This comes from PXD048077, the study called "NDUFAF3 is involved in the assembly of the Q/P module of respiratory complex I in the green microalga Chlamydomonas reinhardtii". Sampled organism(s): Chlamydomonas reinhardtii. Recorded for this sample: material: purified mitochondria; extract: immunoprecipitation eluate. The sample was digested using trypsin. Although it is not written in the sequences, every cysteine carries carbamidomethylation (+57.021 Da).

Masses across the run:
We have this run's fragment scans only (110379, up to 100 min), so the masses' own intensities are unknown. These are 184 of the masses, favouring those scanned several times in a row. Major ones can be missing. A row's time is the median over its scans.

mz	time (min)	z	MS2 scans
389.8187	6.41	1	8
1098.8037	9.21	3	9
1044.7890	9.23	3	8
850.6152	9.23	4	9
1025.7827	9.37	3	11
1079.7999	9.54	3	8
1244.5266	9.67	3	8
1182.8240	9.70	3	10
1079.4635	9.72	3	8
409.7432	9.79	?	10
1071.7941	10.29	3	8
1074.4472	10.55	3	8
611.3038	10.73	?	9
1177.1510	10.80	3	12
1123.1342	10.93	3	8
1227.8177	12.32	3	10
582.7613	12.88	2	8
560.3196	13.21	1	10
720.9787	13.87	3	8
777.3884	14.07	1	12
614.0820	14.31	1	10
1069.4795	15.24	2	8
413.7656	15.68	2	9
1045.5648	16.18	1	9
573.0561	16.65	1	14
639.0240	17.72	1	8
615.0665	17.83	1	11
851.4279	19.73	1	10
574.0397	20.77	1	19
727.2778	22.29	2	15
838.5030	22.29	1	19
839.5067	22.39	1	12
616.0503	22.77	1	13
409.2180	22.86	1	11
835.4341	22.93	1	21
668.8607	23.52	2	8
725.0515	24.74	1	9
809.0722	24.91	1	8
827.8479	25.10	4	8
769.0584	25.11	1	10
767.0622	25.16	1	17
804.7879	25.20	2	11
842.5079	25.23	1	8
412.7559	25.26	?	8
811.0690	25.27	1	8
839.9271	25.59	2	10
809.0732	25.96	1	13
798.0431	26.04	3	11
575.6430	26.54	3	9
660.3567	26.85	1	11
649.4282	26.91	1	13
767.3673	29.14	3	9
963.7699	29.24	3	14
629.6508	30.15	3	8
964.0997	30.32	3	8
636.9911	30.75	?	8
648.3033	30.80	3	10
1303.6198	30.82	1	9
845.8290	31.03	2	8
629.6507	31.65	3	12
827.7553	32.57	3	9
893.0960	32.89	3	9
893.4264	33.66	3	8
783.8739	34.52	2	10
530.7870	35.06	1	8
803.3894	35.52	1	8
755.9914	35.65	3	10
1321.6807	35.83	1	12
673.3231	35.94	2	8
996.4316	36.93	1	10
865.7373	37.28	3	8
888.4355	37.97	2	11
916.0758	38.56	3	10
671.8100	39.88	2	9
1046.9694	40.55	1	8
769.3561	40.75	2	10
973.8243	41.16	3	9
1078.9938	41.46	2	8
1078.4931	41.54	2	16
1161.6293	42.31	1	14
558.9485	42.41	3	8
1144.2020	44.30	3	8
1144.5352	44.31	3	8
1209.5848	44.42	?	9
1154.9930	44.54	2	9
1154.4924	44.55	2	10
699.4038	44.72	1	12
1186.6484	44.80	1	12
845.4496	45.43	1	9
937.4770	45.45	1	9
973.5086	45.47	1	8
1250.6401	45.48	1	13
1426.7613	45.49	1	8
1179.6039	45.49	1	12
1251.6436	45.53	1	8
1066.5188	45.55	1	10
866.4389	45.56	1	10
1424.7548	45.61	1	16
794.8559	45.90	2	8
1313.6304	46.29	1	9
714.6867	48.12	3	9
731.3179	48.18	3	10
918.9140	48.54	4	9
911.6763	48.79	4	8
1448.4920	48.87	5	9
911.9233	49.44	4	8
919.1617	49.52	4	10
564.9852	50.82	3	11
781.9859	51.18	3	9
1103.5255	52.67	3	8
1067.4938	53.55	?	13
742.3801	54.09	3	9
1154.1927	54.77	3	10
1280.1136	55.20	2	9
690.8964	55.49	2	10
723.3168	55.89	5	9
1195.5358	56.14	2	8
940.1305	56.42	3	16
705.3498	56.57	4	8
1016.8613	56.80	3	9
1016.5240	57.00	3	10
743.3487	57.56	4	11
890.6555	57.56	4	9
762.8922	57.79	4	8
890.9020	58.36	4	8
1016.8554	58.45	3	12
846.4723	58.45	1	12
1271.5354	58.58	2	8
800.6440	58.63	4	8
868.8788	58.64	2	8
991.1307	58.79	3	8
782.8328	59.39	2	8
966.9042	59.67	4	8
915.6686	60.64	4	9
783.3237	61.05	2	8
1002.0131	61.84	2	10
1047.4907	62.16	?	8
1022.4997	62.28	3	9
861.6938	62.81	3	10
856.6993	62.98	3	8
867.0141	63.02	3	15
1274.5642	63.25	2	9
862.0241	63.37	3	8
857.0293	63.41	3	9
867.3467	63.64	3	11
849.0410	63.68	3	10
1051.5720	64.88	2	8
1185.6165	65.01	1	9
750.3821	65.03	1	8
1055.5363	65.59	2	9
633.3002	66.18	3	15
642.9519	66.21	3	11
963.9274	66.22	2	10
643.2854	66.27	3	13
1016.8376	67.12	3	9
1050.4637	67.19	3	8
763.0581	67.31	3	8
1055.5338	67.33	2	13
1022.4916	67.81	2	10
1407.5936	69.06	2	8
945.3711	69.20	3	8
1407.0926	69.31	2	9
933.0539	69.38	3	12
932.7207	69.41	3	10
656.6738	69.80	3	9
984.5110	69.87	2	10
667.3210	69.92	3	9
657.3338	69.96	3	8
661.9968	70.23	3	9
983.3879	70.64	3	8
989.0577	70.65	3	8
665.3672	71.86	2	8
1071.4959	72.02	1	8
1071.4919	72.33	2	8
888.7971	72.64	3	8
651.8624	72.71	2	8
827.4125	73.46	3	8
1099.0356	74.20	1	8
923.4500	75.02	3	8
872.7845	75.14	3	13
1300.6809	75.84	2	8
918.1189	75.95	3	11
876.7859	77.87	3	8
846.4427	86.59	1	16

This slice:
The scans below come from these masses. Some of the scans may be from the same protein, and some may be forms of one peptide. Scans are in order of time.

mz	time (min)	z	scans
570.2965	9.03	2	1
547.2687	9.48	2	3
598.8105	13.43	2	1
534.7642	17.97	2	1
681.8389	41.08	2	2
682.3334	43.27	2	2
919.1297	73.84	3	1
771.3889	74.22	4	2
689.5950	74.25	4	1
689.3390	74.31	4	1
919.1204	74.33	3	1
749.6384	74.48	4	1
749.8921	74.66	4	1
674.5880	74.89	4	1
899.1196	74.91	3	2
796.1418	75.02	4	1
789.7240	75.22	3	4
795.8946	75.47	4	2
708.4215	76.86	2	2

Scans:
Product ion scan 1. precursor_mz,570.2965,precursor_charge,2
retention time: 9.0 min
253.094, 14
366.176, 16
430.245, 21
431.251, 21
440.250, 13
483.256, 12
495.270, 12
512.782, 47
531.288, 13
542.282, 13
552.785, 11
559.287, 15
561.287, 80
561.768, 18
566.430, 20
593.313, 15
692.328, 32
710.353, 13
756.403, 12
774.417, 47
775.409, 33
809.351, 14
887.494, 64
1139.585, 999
Putative IDs:
* DHLSKEPGTR	near certain, 99%
What each peak is: 430.245 y4 | 559.287 y5 | 774.417 y7 | 887.494 y8 | 512.782 y9^2 | 253.094 b2 | 366.176 b3 | 710.353 b6 | 756.403 y7-H2O | 692.328 b6-H2O | 561.287 prec-H2O^2 | 1139.585 prec

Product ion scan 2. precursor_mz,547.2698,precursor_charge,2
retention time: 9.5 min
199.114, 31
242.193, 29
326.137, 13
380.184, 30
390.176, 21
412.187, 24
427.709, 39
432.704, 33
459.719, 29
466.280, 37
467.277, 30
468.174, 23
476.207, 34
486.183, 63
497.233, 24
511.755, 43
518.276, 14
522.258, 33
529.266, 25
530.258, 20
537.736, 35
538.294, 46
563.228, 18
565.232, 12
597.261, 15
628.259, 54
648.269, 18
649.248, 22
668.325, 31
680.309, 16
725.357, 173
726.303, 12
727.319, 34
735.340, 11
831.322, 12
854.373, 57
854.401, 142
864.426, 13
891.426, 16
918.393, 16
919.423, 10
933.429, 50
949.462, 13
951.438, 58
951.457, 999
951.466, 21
Putative IDs:
* AAPEGSDYRK	near certain, 99%
What each peak is: 466.280 y3 | 668.325 y5 | 725.357 y6 | 854.401 y7 | 427.709 y7^2 | 951.457 y8 | 511.755 y9^2 | 628.259 b7 | 933.429 y8-H2O | 486.183 PEGSD internal | 649.248 PEGSDY internal

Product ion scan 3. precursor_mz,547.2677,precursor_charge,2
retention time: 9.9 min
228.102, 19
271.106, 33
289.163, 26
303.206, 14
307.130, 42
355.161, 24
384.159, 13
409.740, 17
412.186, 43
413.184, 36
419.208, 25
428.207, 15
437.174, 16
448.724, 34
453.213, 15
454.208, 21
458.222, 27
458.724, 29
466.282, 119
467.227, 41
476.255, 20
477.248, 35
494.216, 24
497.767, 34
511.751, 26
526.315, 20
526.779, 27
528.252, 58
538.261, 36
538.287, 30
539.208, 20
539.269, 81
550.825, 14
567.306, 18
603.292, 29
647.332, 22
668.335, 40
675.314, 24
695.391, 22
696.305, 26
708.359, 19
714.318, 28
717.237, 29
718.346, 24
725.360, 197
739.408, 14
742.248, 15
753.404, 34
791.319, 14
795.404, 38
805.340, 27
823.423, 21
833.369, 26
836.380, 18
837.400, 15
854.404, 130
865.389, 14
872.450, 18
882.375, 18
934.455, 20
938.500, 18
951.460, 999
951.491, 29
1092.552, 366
Same precursor as scan 2 and at about the same time. The peaks in common include that scan's y3, y5, y6, y7, y8 and y9^2.
Putative IDs:
* AAPEGSDYRK	near certain, 99%
What each peak is: 466.282 y3 | 668.335 y5 | 725.360 y6 | 854.404 y7 | 951.460 y8 | 511.751 y9^2 | 791.319 b8 | 836.380 y7-H2O | 467.227 y8-H2O^2 | 538.261 prec-H2O^2 | 355.161 APEG internal

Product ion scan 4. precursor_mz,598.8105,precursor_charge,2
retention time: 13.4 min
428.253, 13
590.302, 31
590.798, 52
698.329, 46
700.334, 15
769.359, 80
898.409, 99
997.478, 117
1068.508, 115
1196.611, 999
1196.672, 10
Putative IDs:
* KAVEASCIYR	near certain, 99%
What each peak is: 698.329 y5 | 769.359 y6 | 898.409 y7 | 997.478 y8 | 1068.508 y9 | 428.253 b4 | 590.302 prec-NH3^2 | 1196.611 prec

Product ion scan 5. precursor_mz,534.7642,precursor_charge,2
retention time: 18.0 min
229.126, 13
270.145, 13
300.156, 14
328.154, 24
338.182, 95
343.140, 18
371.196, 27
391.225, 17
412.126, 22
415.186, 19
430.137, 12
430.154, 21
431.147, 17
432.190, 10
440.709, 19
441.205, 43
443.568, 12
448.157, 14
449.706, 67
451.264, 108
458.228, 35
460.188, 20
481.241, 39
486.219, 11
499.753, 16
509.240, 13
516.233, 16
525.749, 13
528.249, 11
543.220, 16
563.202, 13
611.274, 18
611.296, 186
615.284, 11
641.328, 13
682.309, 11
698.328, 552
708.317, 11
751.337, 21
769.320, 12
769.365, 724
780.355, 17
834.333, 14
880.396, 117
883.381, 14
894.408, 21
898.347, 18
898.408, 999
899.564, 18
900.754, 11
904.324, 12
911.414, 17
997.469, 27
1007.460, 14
Against scan 4, this peptide measures about 128.09 Da lighter. The peaks in common include scan 4's y5, y6, y7 and y8. Shifted by that mass: that scan's b4 to 300.156 (b3 here).
Putative IDs:
* AVEASCIYR	near certain, 99%
What each peak is: 338.182 y2 | 451.264 y3 | 611.296 y4 | 698.328 y5 | 769.365 y6 | 898.408 y7 | 449.706 y7^2 | 997.469 y8 | 300.156 b3 | 371.196 b4 | 458.228 b5 | 894.408 b8 | 880.396 y7-H2O | 440.709 y7-H2O^2 | 525.749 prec-H2O^2 | 432.190 ASCI internal

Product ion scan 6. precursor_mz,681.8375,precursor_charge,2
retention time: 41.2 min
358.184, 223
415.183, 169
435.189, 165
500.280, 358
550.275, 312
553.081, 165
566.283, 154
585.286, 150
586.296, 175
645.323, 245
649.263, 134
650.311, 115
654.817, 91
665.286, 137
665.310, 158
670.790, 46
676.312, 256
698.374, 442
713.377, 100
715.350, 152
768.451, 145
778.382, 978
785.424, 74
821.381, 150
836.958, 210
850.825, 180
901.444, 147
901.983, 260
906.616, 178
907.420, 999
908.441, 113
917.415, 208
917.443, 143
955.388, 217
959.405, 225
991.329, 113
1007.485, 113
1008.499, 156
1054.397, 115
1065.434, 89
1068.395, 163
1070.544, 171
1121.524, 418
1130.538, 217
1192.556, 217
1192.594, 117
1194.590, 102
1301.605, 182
Putative IDs:
* AVADVEIDFNNR	near certain, 99%
What each peak is: 550.275 y4 | 665.310 y5 | 778.382 y6 | 907.420 y7 | 1121.524 y9 | 1192.556 y10 | 585.286 b6 | 698.374 b7 | 415.183 ADVE internal

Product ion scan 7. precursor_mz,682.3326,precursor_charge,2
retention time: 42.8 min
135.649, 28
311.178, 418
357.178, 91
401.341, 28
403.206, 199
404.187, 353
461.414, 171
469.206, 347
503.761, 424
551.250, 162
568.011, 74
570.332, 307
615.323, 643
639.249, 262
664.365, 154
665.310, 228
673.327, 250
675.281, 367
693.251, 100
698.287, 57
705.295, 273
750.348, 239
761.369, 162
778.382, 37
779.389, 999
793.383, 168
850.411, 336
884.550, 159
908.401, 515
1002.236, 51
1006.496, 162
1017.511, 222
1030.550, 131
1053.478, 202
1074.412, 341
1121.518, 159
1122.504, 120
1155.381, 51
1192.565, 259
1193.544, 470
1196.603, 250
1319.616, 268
Putative IDs:
* AVADVEIDFNN(+0.98)R	toss-up, 45%
* AVADVEIDFNNR with an M+1 precursor	long shot, 25%
* AVADVEIDFN(+0.98)NR	long shot, 10%
What each peak is (first sequence): 404.187 y3 | 551.250 y4 | 908.401 y7 | 1122.504 y9 | 1193.544 y10 | 357.178 b4 | 761.369 y6-H2O | 673.327 prec-H2O^2

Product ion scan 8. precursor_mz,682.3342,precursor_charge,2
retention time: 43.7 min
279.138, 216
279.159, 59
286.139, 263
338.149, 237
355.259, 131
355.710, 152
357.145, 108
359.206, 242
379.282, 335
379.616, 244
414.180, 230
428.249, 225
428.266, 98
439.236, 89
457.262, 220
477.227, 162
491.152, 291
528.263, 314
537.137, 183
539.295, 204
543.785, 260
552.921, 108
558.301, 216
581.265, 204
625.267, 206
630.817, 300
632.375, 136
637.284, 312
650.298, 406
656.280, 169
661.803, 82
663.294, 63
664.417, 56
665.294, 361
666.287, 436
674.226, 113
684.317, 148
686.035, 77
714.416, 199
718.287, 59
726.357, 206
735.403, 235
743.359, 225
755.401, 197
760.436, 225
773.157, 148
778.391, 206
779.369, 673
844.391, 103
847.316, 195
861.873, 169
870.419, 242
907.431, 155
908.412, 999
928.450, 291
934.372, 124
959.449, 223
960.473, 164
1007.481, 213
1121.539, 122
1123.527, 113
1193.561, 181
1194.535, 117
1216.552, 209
Relative to scan 6, the neutral mass is about 0.99 Da heavier. Shifted by that mass: that scan's y6 to 779.369, y7 to 908.412, y10 to 1193.561.
Putative IDs:
* AVADVEIDFNN(+0.98)R	likely, 70%
* AVADVEIDFN(+0.98)NR	long shot, 25%
Localization is not certain.
What each peak is (first sequence): 666.287 y5 | 779.369 y6 | 908.412 y7 | 1007.481 y8 | 1193.561 y10 | 960.473 b9

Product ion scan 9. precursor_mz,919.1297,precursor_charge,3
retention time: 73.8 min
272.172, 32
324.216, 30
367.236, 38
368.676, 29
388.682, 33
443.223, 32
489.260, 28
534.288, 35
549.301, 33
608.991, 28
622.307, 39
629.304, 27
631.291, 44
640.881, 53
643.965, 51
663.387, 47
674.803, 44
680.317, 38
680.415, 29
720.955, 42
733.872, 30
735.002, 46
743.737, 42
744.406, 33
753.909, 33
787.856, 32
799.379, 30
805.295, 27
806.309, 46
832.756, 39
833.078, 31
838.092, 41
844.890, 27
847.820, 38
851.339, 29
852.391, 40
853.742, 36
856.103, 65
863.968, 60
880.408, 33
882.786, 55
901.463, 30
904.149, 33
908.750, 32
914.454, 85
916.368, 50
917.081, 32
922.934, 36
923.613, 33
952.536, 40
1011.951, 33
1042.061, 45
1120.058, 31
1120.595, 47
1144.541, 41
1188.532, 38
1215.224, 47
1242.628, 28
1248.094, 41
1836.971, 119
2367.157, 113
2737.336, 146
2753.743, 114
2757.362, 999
Putative IDs:
* VCKENESDAAIEEVLDAHLEELIK with an M+1 precursor	likely, 70%
What each peak is: 952.536 y8 | 534.288 y9^2 | 2367.157 y21 | 631.291 b5 | 787.856 b14^2 | 1248.094 b22^2

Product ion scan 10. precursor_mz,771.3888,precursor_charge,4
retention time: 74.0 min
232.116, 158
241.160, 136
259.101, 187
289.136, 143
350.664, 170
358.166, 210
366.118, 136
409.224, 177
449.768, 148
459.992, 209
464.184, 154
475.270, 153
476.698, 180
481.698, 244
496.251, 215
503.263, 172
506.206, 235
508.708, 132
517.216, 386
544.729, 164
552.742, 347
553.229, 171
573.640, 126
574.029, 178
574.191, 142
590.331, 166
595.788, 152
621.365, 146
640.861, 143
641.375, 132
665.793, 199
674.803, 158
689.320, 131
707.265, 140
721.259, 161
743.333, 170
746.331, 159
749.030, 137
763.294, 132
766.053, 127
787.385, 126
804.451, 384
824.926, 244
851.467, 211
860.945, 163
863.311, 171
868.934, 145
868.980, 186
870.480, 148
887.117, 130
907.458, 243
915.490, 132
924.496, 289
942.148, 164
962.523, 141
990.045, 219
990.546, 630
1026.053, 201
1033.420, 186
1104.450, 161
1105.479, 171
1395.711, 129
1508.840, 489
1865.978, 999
Putative IDs:
* VCKENESDAAIEEVLDAHLEELIKEAK	very likely, 90%
What each peak is: 640.861 y11^2 | 1508.840 y13 | 804.451 y14^2 | 868.980 y15^2 | 1865.978 y16 | 990.045 y17^2 | 481.698 b8^2 | 1033.420 b9 | 517.216 b9^2 | 1104.450 b10 | 552.742 b10^2 | 924.496 y16-H2O^2 | 508.708 b9-NH3^2 | 232.116 a2

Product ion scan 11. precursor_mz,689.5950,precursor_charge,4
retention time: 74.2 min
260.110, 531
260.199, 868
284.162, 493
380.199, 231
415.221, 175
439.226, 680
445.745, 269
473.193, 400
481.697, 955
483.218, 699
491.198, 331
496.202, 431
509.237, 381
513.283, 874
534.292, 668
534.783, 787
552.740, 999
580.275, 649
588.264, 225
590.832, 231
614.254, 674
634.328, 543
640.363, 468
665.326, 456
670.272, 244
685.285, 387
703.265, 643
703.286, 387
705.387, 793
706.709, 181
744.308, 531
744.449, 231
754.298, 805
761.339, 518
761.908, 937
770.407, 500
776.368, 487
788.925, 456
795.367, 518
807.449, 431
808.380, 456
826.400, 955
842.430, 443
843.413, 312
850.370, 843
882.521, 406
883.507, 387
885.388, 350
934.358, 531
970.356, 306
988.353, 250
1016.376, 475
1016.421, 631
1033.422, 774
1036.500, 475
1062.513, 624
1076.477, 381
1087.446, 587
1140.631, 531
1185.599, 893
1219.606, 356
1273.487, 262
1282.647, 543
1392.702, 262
Putative IDs:
* VCKENESDAAIEEVLDAHLEELIK with an M+1 precursor	very likely, 90%
What each peak is: 260.199 y2 | 744.449 y6 | 534.292 y9^2 | 590.832 y10^2 | 640.363 y11^2 | 513.283 y13^3 | 260.110 b2 | 481.697 b8^2 | 1033.422 b9 | 552.740 b10^2 | 1062.513 b19^2 | 614.254 b5-NH3 | 473.193 b8-NH3^2 | 1087.446 b10-NH3 | 509.237 HLEE internal

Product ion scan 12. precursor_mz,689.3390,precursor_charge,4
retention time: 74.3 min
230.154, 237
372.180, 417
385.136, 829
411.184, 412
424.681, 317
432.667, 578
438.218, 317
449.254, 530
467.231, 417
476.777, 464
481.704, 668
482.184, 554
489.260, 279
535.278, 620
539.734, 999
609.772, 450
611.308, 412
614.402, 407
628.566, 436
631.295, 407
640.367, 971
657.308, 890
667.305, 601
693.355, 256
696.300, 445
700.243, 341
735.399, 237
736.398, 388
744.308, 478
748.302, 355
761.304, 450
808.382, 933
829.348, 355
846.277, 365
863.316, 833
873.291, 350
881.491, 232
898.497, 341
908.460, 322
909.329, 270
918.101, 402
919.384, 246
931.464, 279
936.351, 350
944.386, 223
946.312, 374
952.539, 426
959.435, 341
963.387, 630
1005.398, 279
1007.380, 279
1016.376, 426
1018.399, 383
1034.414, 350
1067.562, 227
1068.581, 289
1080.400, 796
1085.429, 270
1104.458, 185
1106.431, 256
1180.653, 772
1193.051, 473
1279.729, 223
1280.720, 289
Compared with scan 10, this peptide measures about 328.20 Da lighter. Shared peaks include scan 10's b8^2 and b10. Moved by the same mass, divided by the ion's charge: that scan's y13 to 1180.653 (y10 here), y14^2 to 640.367 (y11^2 here).
Putative IDs:
* VCKENESDAAIEEVLDAHLEELIK	very likely, 90%
What each peak is: 952.539 y8 | 476.777 y8^2 | 1067.562 y9 | 1180.653 y10 | 1279.729 y11 | 640.367 y11^2 | 631.295 b5 | 481.704 b8^2 | 1104.458 b10 | 829.348 b7-H2O | 944.386 b8-H2O

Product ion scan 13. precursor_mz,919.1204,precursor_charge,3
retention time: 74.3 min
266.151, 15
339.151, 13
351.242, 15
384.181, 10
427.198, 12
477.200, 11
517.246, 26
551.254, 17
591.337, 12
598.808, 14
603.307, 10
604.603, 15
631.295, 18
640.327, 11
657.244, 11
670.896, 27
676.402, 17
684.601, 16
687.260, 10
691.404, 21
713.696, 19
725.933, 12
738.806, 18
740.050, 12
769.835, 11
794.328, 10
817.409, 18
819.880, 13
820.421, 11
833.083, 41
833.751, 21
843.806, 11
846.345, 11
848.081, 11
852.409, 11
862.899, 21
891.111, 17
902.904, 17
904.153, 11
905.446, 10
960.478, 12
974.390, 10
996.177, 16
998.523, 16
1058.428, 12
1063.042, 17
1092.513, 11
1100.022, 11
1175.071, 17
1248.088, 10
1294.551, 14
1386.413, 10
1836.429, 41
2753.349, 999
Putative IDs:
* VCKENESDAAIEEVLDAHLEELIK with an M+1 precursor	toss-up, 50%
* VCKEN(+0.98)ESDAAIEEVLDAHLEELIK	long shot, 10%
The extra dalton could be deamidation or an isotope peak.
What each peak is (first sequence): 517.246 b4 | 631.295 b5 | 1248.088 b22^2 | 1175.071 y21-H2O^2

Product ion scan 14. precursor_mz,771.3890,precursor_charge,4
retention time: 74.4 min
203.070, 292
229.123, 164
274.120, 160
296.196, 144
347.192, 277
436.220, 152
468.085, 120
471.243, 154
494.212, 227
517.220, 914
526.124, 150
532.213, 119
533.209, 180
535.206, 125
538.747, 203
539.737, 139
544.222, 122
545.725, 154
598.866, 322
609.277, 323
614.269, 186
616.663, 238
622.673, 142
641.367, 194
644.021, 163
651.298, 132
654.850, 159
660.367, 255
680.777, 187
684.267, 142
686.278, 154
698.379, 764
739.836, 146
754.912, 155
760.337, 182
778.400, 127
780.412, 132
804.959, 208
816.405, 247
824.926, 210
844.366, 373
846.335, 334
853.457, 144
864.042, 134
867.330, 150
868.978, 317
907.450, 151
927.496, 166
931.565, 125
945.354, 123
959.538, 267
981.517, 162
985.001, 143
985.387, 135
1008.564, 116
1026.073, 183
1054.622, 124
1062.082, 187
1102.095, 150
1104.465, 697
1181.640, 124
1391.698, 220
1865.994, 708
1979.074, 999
Same precursor as scan 10 and at about the same time. Recurring here: scan 10's b9^2, b10, y15^2 and y16.
Putative IDs:
* VCKENESDAAIEEVLDAHLEELIKEAK	very likely, 90%
What each peak is: 347.192 y3 | 959.538 y8 | 698.379 y12^2 | 754.912 y13^2 | 868.978 y15^2 | 1865.994 y16 | 622.673 y16^3 | 1979.074 y17 | 660.367 y17^3 | 760.337 b6 | 517.220 b9^2 | 1104.465 b10 | 609.277 b11^2 | 1054.622 y9-H2O | 981.517 y17-NH3^2 | 614.269 b5-NH3 | 945.354 b8-NH3 | 544.222 b10-NH3^2 | 471.243 IEEV internal

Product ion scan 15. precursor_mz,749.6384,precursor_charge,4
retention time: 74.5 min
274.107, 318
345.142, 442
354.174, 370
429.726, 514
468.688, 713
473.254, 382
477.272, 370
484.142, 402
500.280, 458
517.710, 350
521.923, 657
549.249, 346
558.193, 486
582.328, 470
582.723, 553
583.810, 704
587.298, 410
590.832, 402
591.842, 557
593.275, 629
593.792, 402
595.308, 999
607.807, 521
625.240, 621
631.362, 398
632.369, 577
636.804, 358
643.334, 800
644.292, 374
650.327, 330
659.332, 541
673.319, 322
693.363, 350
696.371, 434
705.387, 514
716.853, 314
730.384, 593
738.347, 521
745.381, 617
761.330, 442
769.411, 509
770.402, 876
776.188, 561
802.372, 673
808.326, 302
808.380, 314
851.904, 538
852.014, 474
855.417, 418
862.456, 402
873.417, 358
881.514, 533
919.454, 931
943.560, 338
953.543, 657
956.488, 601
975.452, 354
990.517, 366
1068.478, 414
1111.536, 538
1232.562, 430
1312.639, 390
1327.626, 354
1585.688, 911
Putative IDs:
* LKVCKENESDAAIEEVLDAHLEELIK	toss-up, 60%
What each peak is: 631.362 y5 | 881.514 y7 | 590.832 y10^2 | 769.411 y13^2 | 673.319 b12^2 | 582.328 y10-NH3^2 | 696.371 y12-NH3^2 | 593.275 b10-H2O^2 | 1327.626 b12-H2O | 956.488 b17-NH3^2 | 745.381 prec-NH3^4

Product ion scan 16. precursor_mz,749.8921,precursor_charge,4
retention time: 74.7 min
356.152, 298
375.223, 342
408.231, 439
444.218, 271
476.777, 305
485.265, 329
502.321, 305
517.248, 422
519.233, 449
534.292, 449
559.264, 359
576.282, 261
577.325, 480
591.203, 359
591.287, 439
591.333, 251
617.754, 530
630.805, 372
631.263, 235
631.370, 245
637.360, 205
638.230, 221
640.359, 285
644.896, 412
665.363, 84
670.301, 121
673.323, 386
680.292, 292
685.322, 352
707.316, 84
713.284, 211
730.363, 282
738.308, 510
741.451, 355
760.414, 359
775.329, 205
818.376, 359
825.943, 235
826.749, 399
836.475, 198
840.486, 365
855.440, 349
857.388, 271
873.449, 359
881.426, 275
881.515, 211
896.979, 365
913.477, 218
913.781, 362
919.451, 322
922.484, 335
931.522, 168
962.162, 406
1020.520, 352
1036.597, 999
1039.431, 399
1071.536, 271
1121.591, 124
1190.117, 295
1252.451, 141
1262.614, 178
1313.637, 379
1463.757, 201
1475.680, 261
Putative IDs:
* LKVCKENESDAAIEEVLDAHLEELIK with an M+1 precursor	very likely, 85%
* LKVCKEN(+0.98)ESDAAIEEVLDAHLEELIK	long shot, 5%
The extra dalton could be deamidation or an isotope peak.
What each peak is (first sequence): 502.321 y4 | 631.370 y5 | 881.515 y7 | 476.777 y8^2 | 534.292 y9^2 | 640.359 y11^2 | 825.943 y14^2 | 896.979 y16^2 | 673.323 b12^2 | 760.414 y13-H2O^2 | 855.440 b7-NH3

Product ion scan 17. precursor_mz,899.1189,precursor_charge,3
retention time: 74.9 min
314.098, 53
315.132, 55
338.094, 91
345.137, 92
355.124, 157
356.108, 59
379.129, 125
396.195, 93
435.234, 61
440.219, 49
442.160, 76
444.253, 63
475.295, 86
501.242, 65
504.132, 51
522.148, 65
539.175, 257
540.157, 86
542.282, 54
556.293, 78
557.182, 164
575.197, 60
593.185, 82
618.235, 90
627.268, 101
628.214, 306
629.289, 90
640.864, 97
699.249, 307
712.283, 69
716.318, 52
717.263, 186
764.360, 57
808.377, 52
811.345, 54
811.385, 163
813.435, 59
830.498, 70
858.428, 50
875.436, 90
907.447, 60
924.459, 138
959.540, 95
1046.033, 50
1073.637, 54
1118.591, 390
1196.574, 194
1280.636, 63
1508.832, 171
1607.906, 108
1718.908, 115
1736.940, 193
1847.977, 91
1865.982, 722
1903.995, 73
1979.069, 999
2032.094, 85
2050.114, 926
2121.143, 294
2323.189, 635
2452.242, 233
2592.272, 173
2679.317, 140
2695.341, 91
Against scan 10, this peptide measures about 387.19 Da lighter. Recurring here: that scan's y11^2, y13 and y16. Shifted by that mass: that scan's b10 to 717.263 (b7 here).
Putative IDs:
* ENESDAAIEEVLDAHLEELIKEAK	near certain, 99%
What each peak is: 830.498 y7 | 959.540 y8 | 640.864 y11^2 | 1508.832 y13 | 1607.906 y14 | 1736.940 y15 | 1865.982 y16 | 1979.069 y17 | 2050.114 y18 | 2121.143 y19 | 1118.591 y20^2 | 2323.189 y21 | 2452.242 y22 | 575.197 b5 | 717.263 b7 | 1847.977 y16-H2O | 2032.094 y18-H2O | 355.124 b3-H2O | 356.108 b3-NH3 | 442.160 b4-H2O | 557.182 b5-H2O | 628.214 b6-H2O | 345.137 a3 | 2695.341 prec

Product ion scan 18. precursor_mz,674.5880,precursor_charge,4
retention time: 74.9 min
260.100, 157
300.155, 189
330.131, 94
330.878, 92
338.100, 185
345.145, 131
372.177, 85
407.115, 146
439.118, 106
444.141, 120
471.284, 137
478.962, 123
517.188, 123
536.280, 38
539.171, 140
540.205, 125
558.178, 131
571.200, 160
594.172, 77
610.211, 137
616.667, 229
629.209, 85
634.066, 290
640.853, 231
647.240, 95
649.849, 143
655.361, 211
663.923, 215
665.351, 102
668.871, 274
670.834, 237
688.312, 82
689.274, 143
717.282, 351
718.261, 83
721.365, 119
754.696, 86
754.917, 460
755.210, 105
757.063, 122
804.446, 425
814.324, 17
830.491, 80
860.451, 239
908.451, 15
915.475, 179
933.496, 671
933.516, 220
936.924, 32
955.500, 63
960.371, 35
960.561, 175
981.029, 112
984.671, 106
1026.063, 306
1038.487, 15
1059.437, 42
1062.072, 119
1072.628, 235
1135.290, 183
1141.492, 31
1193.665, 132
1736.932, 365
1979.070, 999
The same neutral mass as scan 17, at another charge and at about the same time. The peaks in common include scan 17's y7, y11^2, y15 and y17.
Putative IDs:
* ENESDAAIEEVLDAHLEELIKEAK	very likely, 90%
What each peak is: 830.491 y7 | 1072.628 y9 | 640.853 y11^2 | 754.917 y13^2 | 804.446 y14^2 | 1736.932 y15 | 933.496 y16^2 | 1979.070 y17 | 717.282 b7 | 860.451 y15-NH3^2 | 981.029 y17-H2O^2 | 558.178 b5-NH3 | 629.209 b6-NH3 | 345.145 a3 | 689.274 a7 | 300.155 LDA internal | 372.177 IEE internal

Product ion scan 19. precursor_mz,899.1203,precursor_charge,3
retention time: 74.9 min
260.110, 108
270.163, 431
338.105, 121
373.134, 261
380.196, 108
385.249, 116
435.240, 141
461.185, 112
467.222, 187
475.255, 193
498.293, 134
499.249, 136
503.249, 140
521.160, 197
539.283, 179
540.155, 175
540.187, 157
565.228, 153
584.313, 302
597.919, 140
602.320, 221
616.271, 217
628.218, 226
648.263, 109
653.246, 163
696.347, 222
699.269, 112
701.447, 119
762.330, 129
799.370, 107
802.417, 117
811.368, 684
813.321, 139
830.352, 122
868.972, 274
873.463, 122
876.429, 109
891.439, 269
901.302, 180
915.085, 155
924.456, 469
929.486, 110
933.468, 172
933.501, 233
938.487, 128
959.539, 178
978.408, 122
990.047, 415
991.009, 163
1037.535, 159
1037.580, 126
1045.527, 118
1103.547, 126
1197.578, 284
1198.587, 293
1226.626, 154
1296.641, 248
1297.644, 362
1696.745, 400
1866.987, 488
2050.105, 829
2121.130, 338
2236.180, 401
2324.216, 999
Same precursor as scan 17 and at about the same time. The peaks in common include scan 17's y8, y18 and y19.
Putative IDs:
* ENESDAAIEEVLDAHLEELIKEAK	very likely, 90%
What each peak is: 701.447 y6 | 959.539 y8 | 868.972 y15^2 | 933.501 y16^2 | 990.047 y17^2 | 2050.105 y18 | 2121.130 y19 | 2236.180 y20 | 1226.626 y22^2 | 373.134 b3 | 830.352 b8 | 628.218 b6-H2O | 699.269 b7-H2O | 813.321 b8-NH3

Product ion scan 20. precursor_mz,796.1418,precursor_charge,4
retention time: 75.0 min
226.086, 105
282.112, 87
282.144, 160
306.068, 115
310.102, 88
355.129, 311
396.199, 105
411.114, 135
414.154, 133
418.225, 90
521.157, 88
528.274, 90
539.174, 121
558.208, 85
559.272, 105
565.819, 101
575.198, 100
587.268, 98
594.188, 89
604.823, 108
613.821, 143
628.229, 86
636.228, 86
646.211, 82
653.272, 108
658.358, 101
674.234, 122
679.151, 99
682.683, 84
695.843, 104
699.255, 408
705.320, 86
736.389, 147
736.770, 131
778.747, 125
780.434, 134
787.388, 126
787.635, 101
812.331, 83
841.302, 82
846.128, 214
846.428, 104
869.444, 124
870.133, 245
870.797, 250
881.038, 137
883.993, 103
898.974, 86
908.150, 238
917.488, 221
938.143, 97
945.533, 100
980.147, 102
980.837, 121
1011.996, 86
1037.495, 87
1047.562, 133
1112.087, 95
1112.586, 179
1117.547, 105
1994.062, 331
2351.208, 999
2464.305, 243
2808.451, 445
Putative IDs:
* ENESDAAIEEVLDAHLEELIKEAKEEAR with an M+1 precursor	toss-up, 60%
What each peak is: 658.358 y11^2 | 1994.062 y17 | 2351.208 y20 | 2464.305 y21 | 869.444 y23^3 | 2808.451 y25 | 575.198 b5 | 226.086 b2-H2O | 355.129 b3-H2O | 628.229 b6-H2O | 699.255 b7-H2O | 812.331 b8-H2O

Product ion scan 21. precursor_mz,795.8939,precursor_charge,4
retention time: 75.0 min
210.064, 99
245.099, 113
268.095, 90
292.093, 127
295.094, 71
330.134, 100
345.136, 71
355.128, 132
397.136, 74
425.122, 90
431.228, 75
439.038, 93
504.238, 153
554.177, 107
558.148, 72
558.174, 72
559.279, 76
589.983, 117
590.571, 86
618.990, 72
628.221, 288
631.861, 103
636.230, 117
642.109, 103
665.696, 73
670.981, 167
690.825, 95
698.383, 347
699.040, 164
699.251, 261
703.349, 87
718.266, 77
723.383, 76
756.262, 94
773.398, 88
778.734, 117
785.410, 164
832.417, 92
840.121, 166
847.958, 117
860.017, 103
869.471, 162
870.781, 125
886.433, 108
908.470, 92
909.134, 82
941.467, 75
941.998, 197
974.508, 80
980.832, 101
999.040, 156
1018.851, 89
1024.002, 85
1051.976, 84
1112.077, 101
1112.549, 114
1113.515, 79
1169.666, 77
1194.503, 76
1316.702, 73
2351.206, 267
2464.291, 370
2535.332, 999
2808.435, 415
Relative to scan 17, the neutral mass is about 485.21 Da heavier. Moved by the same mass: that scan's y16 to 2351.206 (y20 here), y17 to 2464.291 (y21 here), y18 to 2535.332 (y22 here), y21 to 2808.435 (y25 here).
Putative IDs:
* ENESDAAIEEVLDAHLEELIKEAKEEAR	very likely, 90%
What each peak is: 504.238 y4 | 832.417 y7 | 847.958 y14^2 | 698.383 y18^3 | 2351.206 y20 | 2464.291 y21 | 2535.332 y22 | 869.471 y23^3 | 2808.435 y25 | 1169.666 y10-NH3 | 355.128 b3-H2O | 558.174 b5-NH3 | 628.221 b6-H2O | 699.251 b7-H2O | 345.136 a3

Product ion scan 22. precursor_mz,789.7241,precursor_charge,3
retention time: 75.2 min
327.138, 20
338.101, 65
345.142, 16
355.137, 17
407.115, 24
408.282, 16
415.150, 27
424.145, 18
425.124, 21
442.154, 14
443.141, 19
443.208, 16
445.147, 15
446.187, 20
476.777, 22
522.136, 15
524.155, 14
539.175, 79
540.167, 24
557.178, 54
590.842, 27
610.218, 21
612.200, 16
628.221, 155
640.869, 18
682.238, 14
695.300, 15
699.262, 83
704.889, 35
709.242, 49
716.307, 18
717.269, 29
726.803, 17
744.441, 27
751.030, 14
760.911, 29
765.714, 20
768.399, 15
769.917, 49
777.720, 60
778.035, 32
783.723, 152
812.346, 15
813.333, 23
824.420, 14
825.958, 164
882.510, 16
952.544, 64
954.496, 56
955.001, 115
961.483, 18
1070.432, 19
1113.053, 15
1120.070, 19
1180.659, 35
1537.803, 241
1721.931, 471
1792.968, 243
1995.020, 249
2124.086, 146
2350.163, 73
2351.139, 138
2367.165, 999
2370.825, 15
Compared with scan 18, this peptide measures about 328.17 Da lighter. Recurring here: scan 18's b7. Shifted by that mass, divided by the ion's charge: that scan's y9 to 744.441 (y6 here), y11^2 to 476.777 (y8^2 here), y13^2 to 590.842 (y10^2 here).
Putative IDs:
* ENESDAAIEEVLDAHLEELIK	near certain, 99%
What each peak is: 744.441 y6 | 952.544 y8 | 476.777 y8^2 | 1180.659 y10 | 590.842 y10^2 | 704.889 y12^2 | 1537.803 y13 | 825.958 y14^2 | 1721.931 y15 | 1792.968 y16 | 954.496 y17^2 | 1995.020 y18 | 2124.086 y19 | 717.269 b7 | 812.346 b15^2 | 442.154 b4-H2O | 443.141 b4-NH3 | 557.178 b5-H2O | 628.221 b6-H2O | 699.262 b7-H2O | 813.333 b8-NH3 | 1070.432 b10-H2O | 345.142 a3 | 783.723 prec-H2O^3 | 2367.165 prec | 955.001 y17^2 iso1

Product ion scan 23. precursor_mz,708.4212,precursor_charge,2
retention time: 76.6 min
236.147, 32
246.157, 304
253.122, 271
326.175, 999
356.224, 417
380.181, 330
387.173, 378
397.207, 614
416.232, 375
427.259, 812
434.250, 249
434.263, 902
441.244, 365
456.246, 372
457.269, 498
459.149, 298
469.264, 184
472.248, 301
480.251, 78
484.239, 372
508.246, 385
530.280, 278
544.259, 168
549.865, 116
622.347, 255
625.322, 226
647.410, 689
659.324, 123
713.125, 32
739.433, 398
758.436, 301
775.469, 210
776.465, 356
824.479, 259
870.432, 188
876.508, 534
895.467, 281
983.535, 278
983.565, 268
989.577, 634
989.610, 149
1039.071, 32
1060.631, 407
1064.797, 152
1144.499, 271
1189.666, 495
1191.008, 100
Putative IDs:
* LIEALTEVLSSIK	near certain, 99%
What each peak is: 434.263 y4 | 775.469 y7 | 876.508 y8 | 989.577 y9 | 1060.631 y10 | 1189.666 y11 | 356.224 b3 | 427.259 b4 | 758.436 y7-NH3

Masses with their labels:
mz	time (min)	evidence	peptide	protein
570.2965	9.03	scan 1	DHLSKEPGTR	Mitochondrial NADH:ubiquinone oxidoreductase 18 kDa subunit (Q6UKY3)
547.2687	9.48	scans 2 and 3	AAPEGSDYRK	Mitochondrial NADH:ubiquinone oxidoreductase 18 kDa subunit (Q6UKY3)
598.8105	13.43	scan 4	KAVEASCIYR	Mitochondrial NADH:ubiquinone oxidoreductase 18 kDa subunit (Q6UKY3)
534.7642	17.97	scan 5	AVEASCIYR	Mitochondrial NADH:ubiquinone oxidoreductase 18 kDa subunit (Q6UKY3)
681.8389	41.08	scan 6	AVADVEIDFNNR	Mitochondrial NADH:ubiquinone oxidoreductase 18 kDa subunit (Q6UKY3)
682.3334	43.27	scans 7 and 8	AVADVEIDFNN(+0.98)R (site uncertain)	Mitochondrial NADH:ubiquinone oxidoreductase 18 kDa subunit (Q6UKY3)
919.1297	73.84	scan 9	VCKENESDAAIEEVLDAHLEELIK with an M+1 precursor (uncertain)	Mitochondrial NADH:ubiquinone oxidoreductase 18 kDa subunit (Q6UKY3), if the peptide is right
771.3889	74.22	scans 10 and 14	VCKENESDAAIEEVLDAHLEELIKEAK	Mitochondrial NADH:ubiquinone oxidoreductase 18 kDa subunit (Q6UKY3)
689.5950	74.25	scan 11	VCKENESDAAIEEVLDAHLEELIK with an M+1 precursor	Mitochondrial NADH:ubiquinone oxidoreductase 18 kDa subunit (Q6UKY3)
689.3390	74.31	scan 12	VCKENESDAAIEEVLDAHLEELIK	Mitochondrial NADH:ubiquinone oxidoreductase 18 kDa subunit (Q6UKY3)
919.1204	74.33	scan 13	VCKENESDAAIEEVLDAHLEELIK with an M+1 precursor (uncertain)	Mitochondrial NADH:ubiquinone oxidoreductase 18 kDa subunit (Q6UKY3), if the peptide is right
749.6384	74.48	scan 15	LKVCKENESDAAIEEVLDAHLEELIK (uncertain)	Mitochondrial NADH:ubiquinone oxidoreductase 18 kDa subunit (Q6UKY3), if the peptide is right
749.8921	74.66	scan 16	LKVCKENESDAAIEEVLDAHLEELIK with an M+1 precursor	Mitochondrial NADH:ubiquinone oxidoreductase 18 kDa subunit (Q6UKY3)
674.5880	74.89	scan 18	ENESDAAIEEVLDAHLEELIKEAK	Mitochondrial NADH:ubiquinone oxidoreductase 18 kDa subunit (Q6UKY3)
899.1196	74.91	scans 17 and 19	ENESDAAIEEVLDAHLEELIKEAK	Mitochondrial NADH:ubiquinone oxidoreductase 18 kDa subunit (Q6UKY3)
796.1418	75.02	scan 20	ENESDAAIEEVLDAHLEELIKEAKEEAR with an M+1 precursor (uncertain)	Mitochondrial NADH:ubiquinone oxidoreductase 18 kDa subunit (Q6UKY3), if the peptide is right
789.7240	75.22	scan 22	ENESDAAIEEVLDAHLEELIK	Mitochondrial NADH:ubiquinone oxidoreductase 18 kDa subunit (Q6UKY3)
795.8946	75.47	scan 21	ENESDAAIEEVLDAHLEELIKEAKEEAR	Mitochondrial NADH:ubiquinone oxidoreductase 18 kDa subunit (Q6UKY3)
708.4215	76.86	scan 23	LIEALTEVLSSIK	Mitochondrial NADH:ubiquinone oxidoreductase 18 kDa subunit (Q6UKY3)

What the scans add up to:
- Scans 1, 2, 3, 4, 5, 6, 7, 8, 10, 11, 12, 14, 16, 17, 18, 19, 21, 22 and 23: 12 peptides of Mitochondrial NADH:ubiquinone oxidoreductase 18 kDa subunit (CHLRE_13g568800v5, Q6UKY3). These scans cover residues 30-41, 52-61 and 64-128 of its 165 residues. Scans 9, 13, 15 and 20 may belong here too.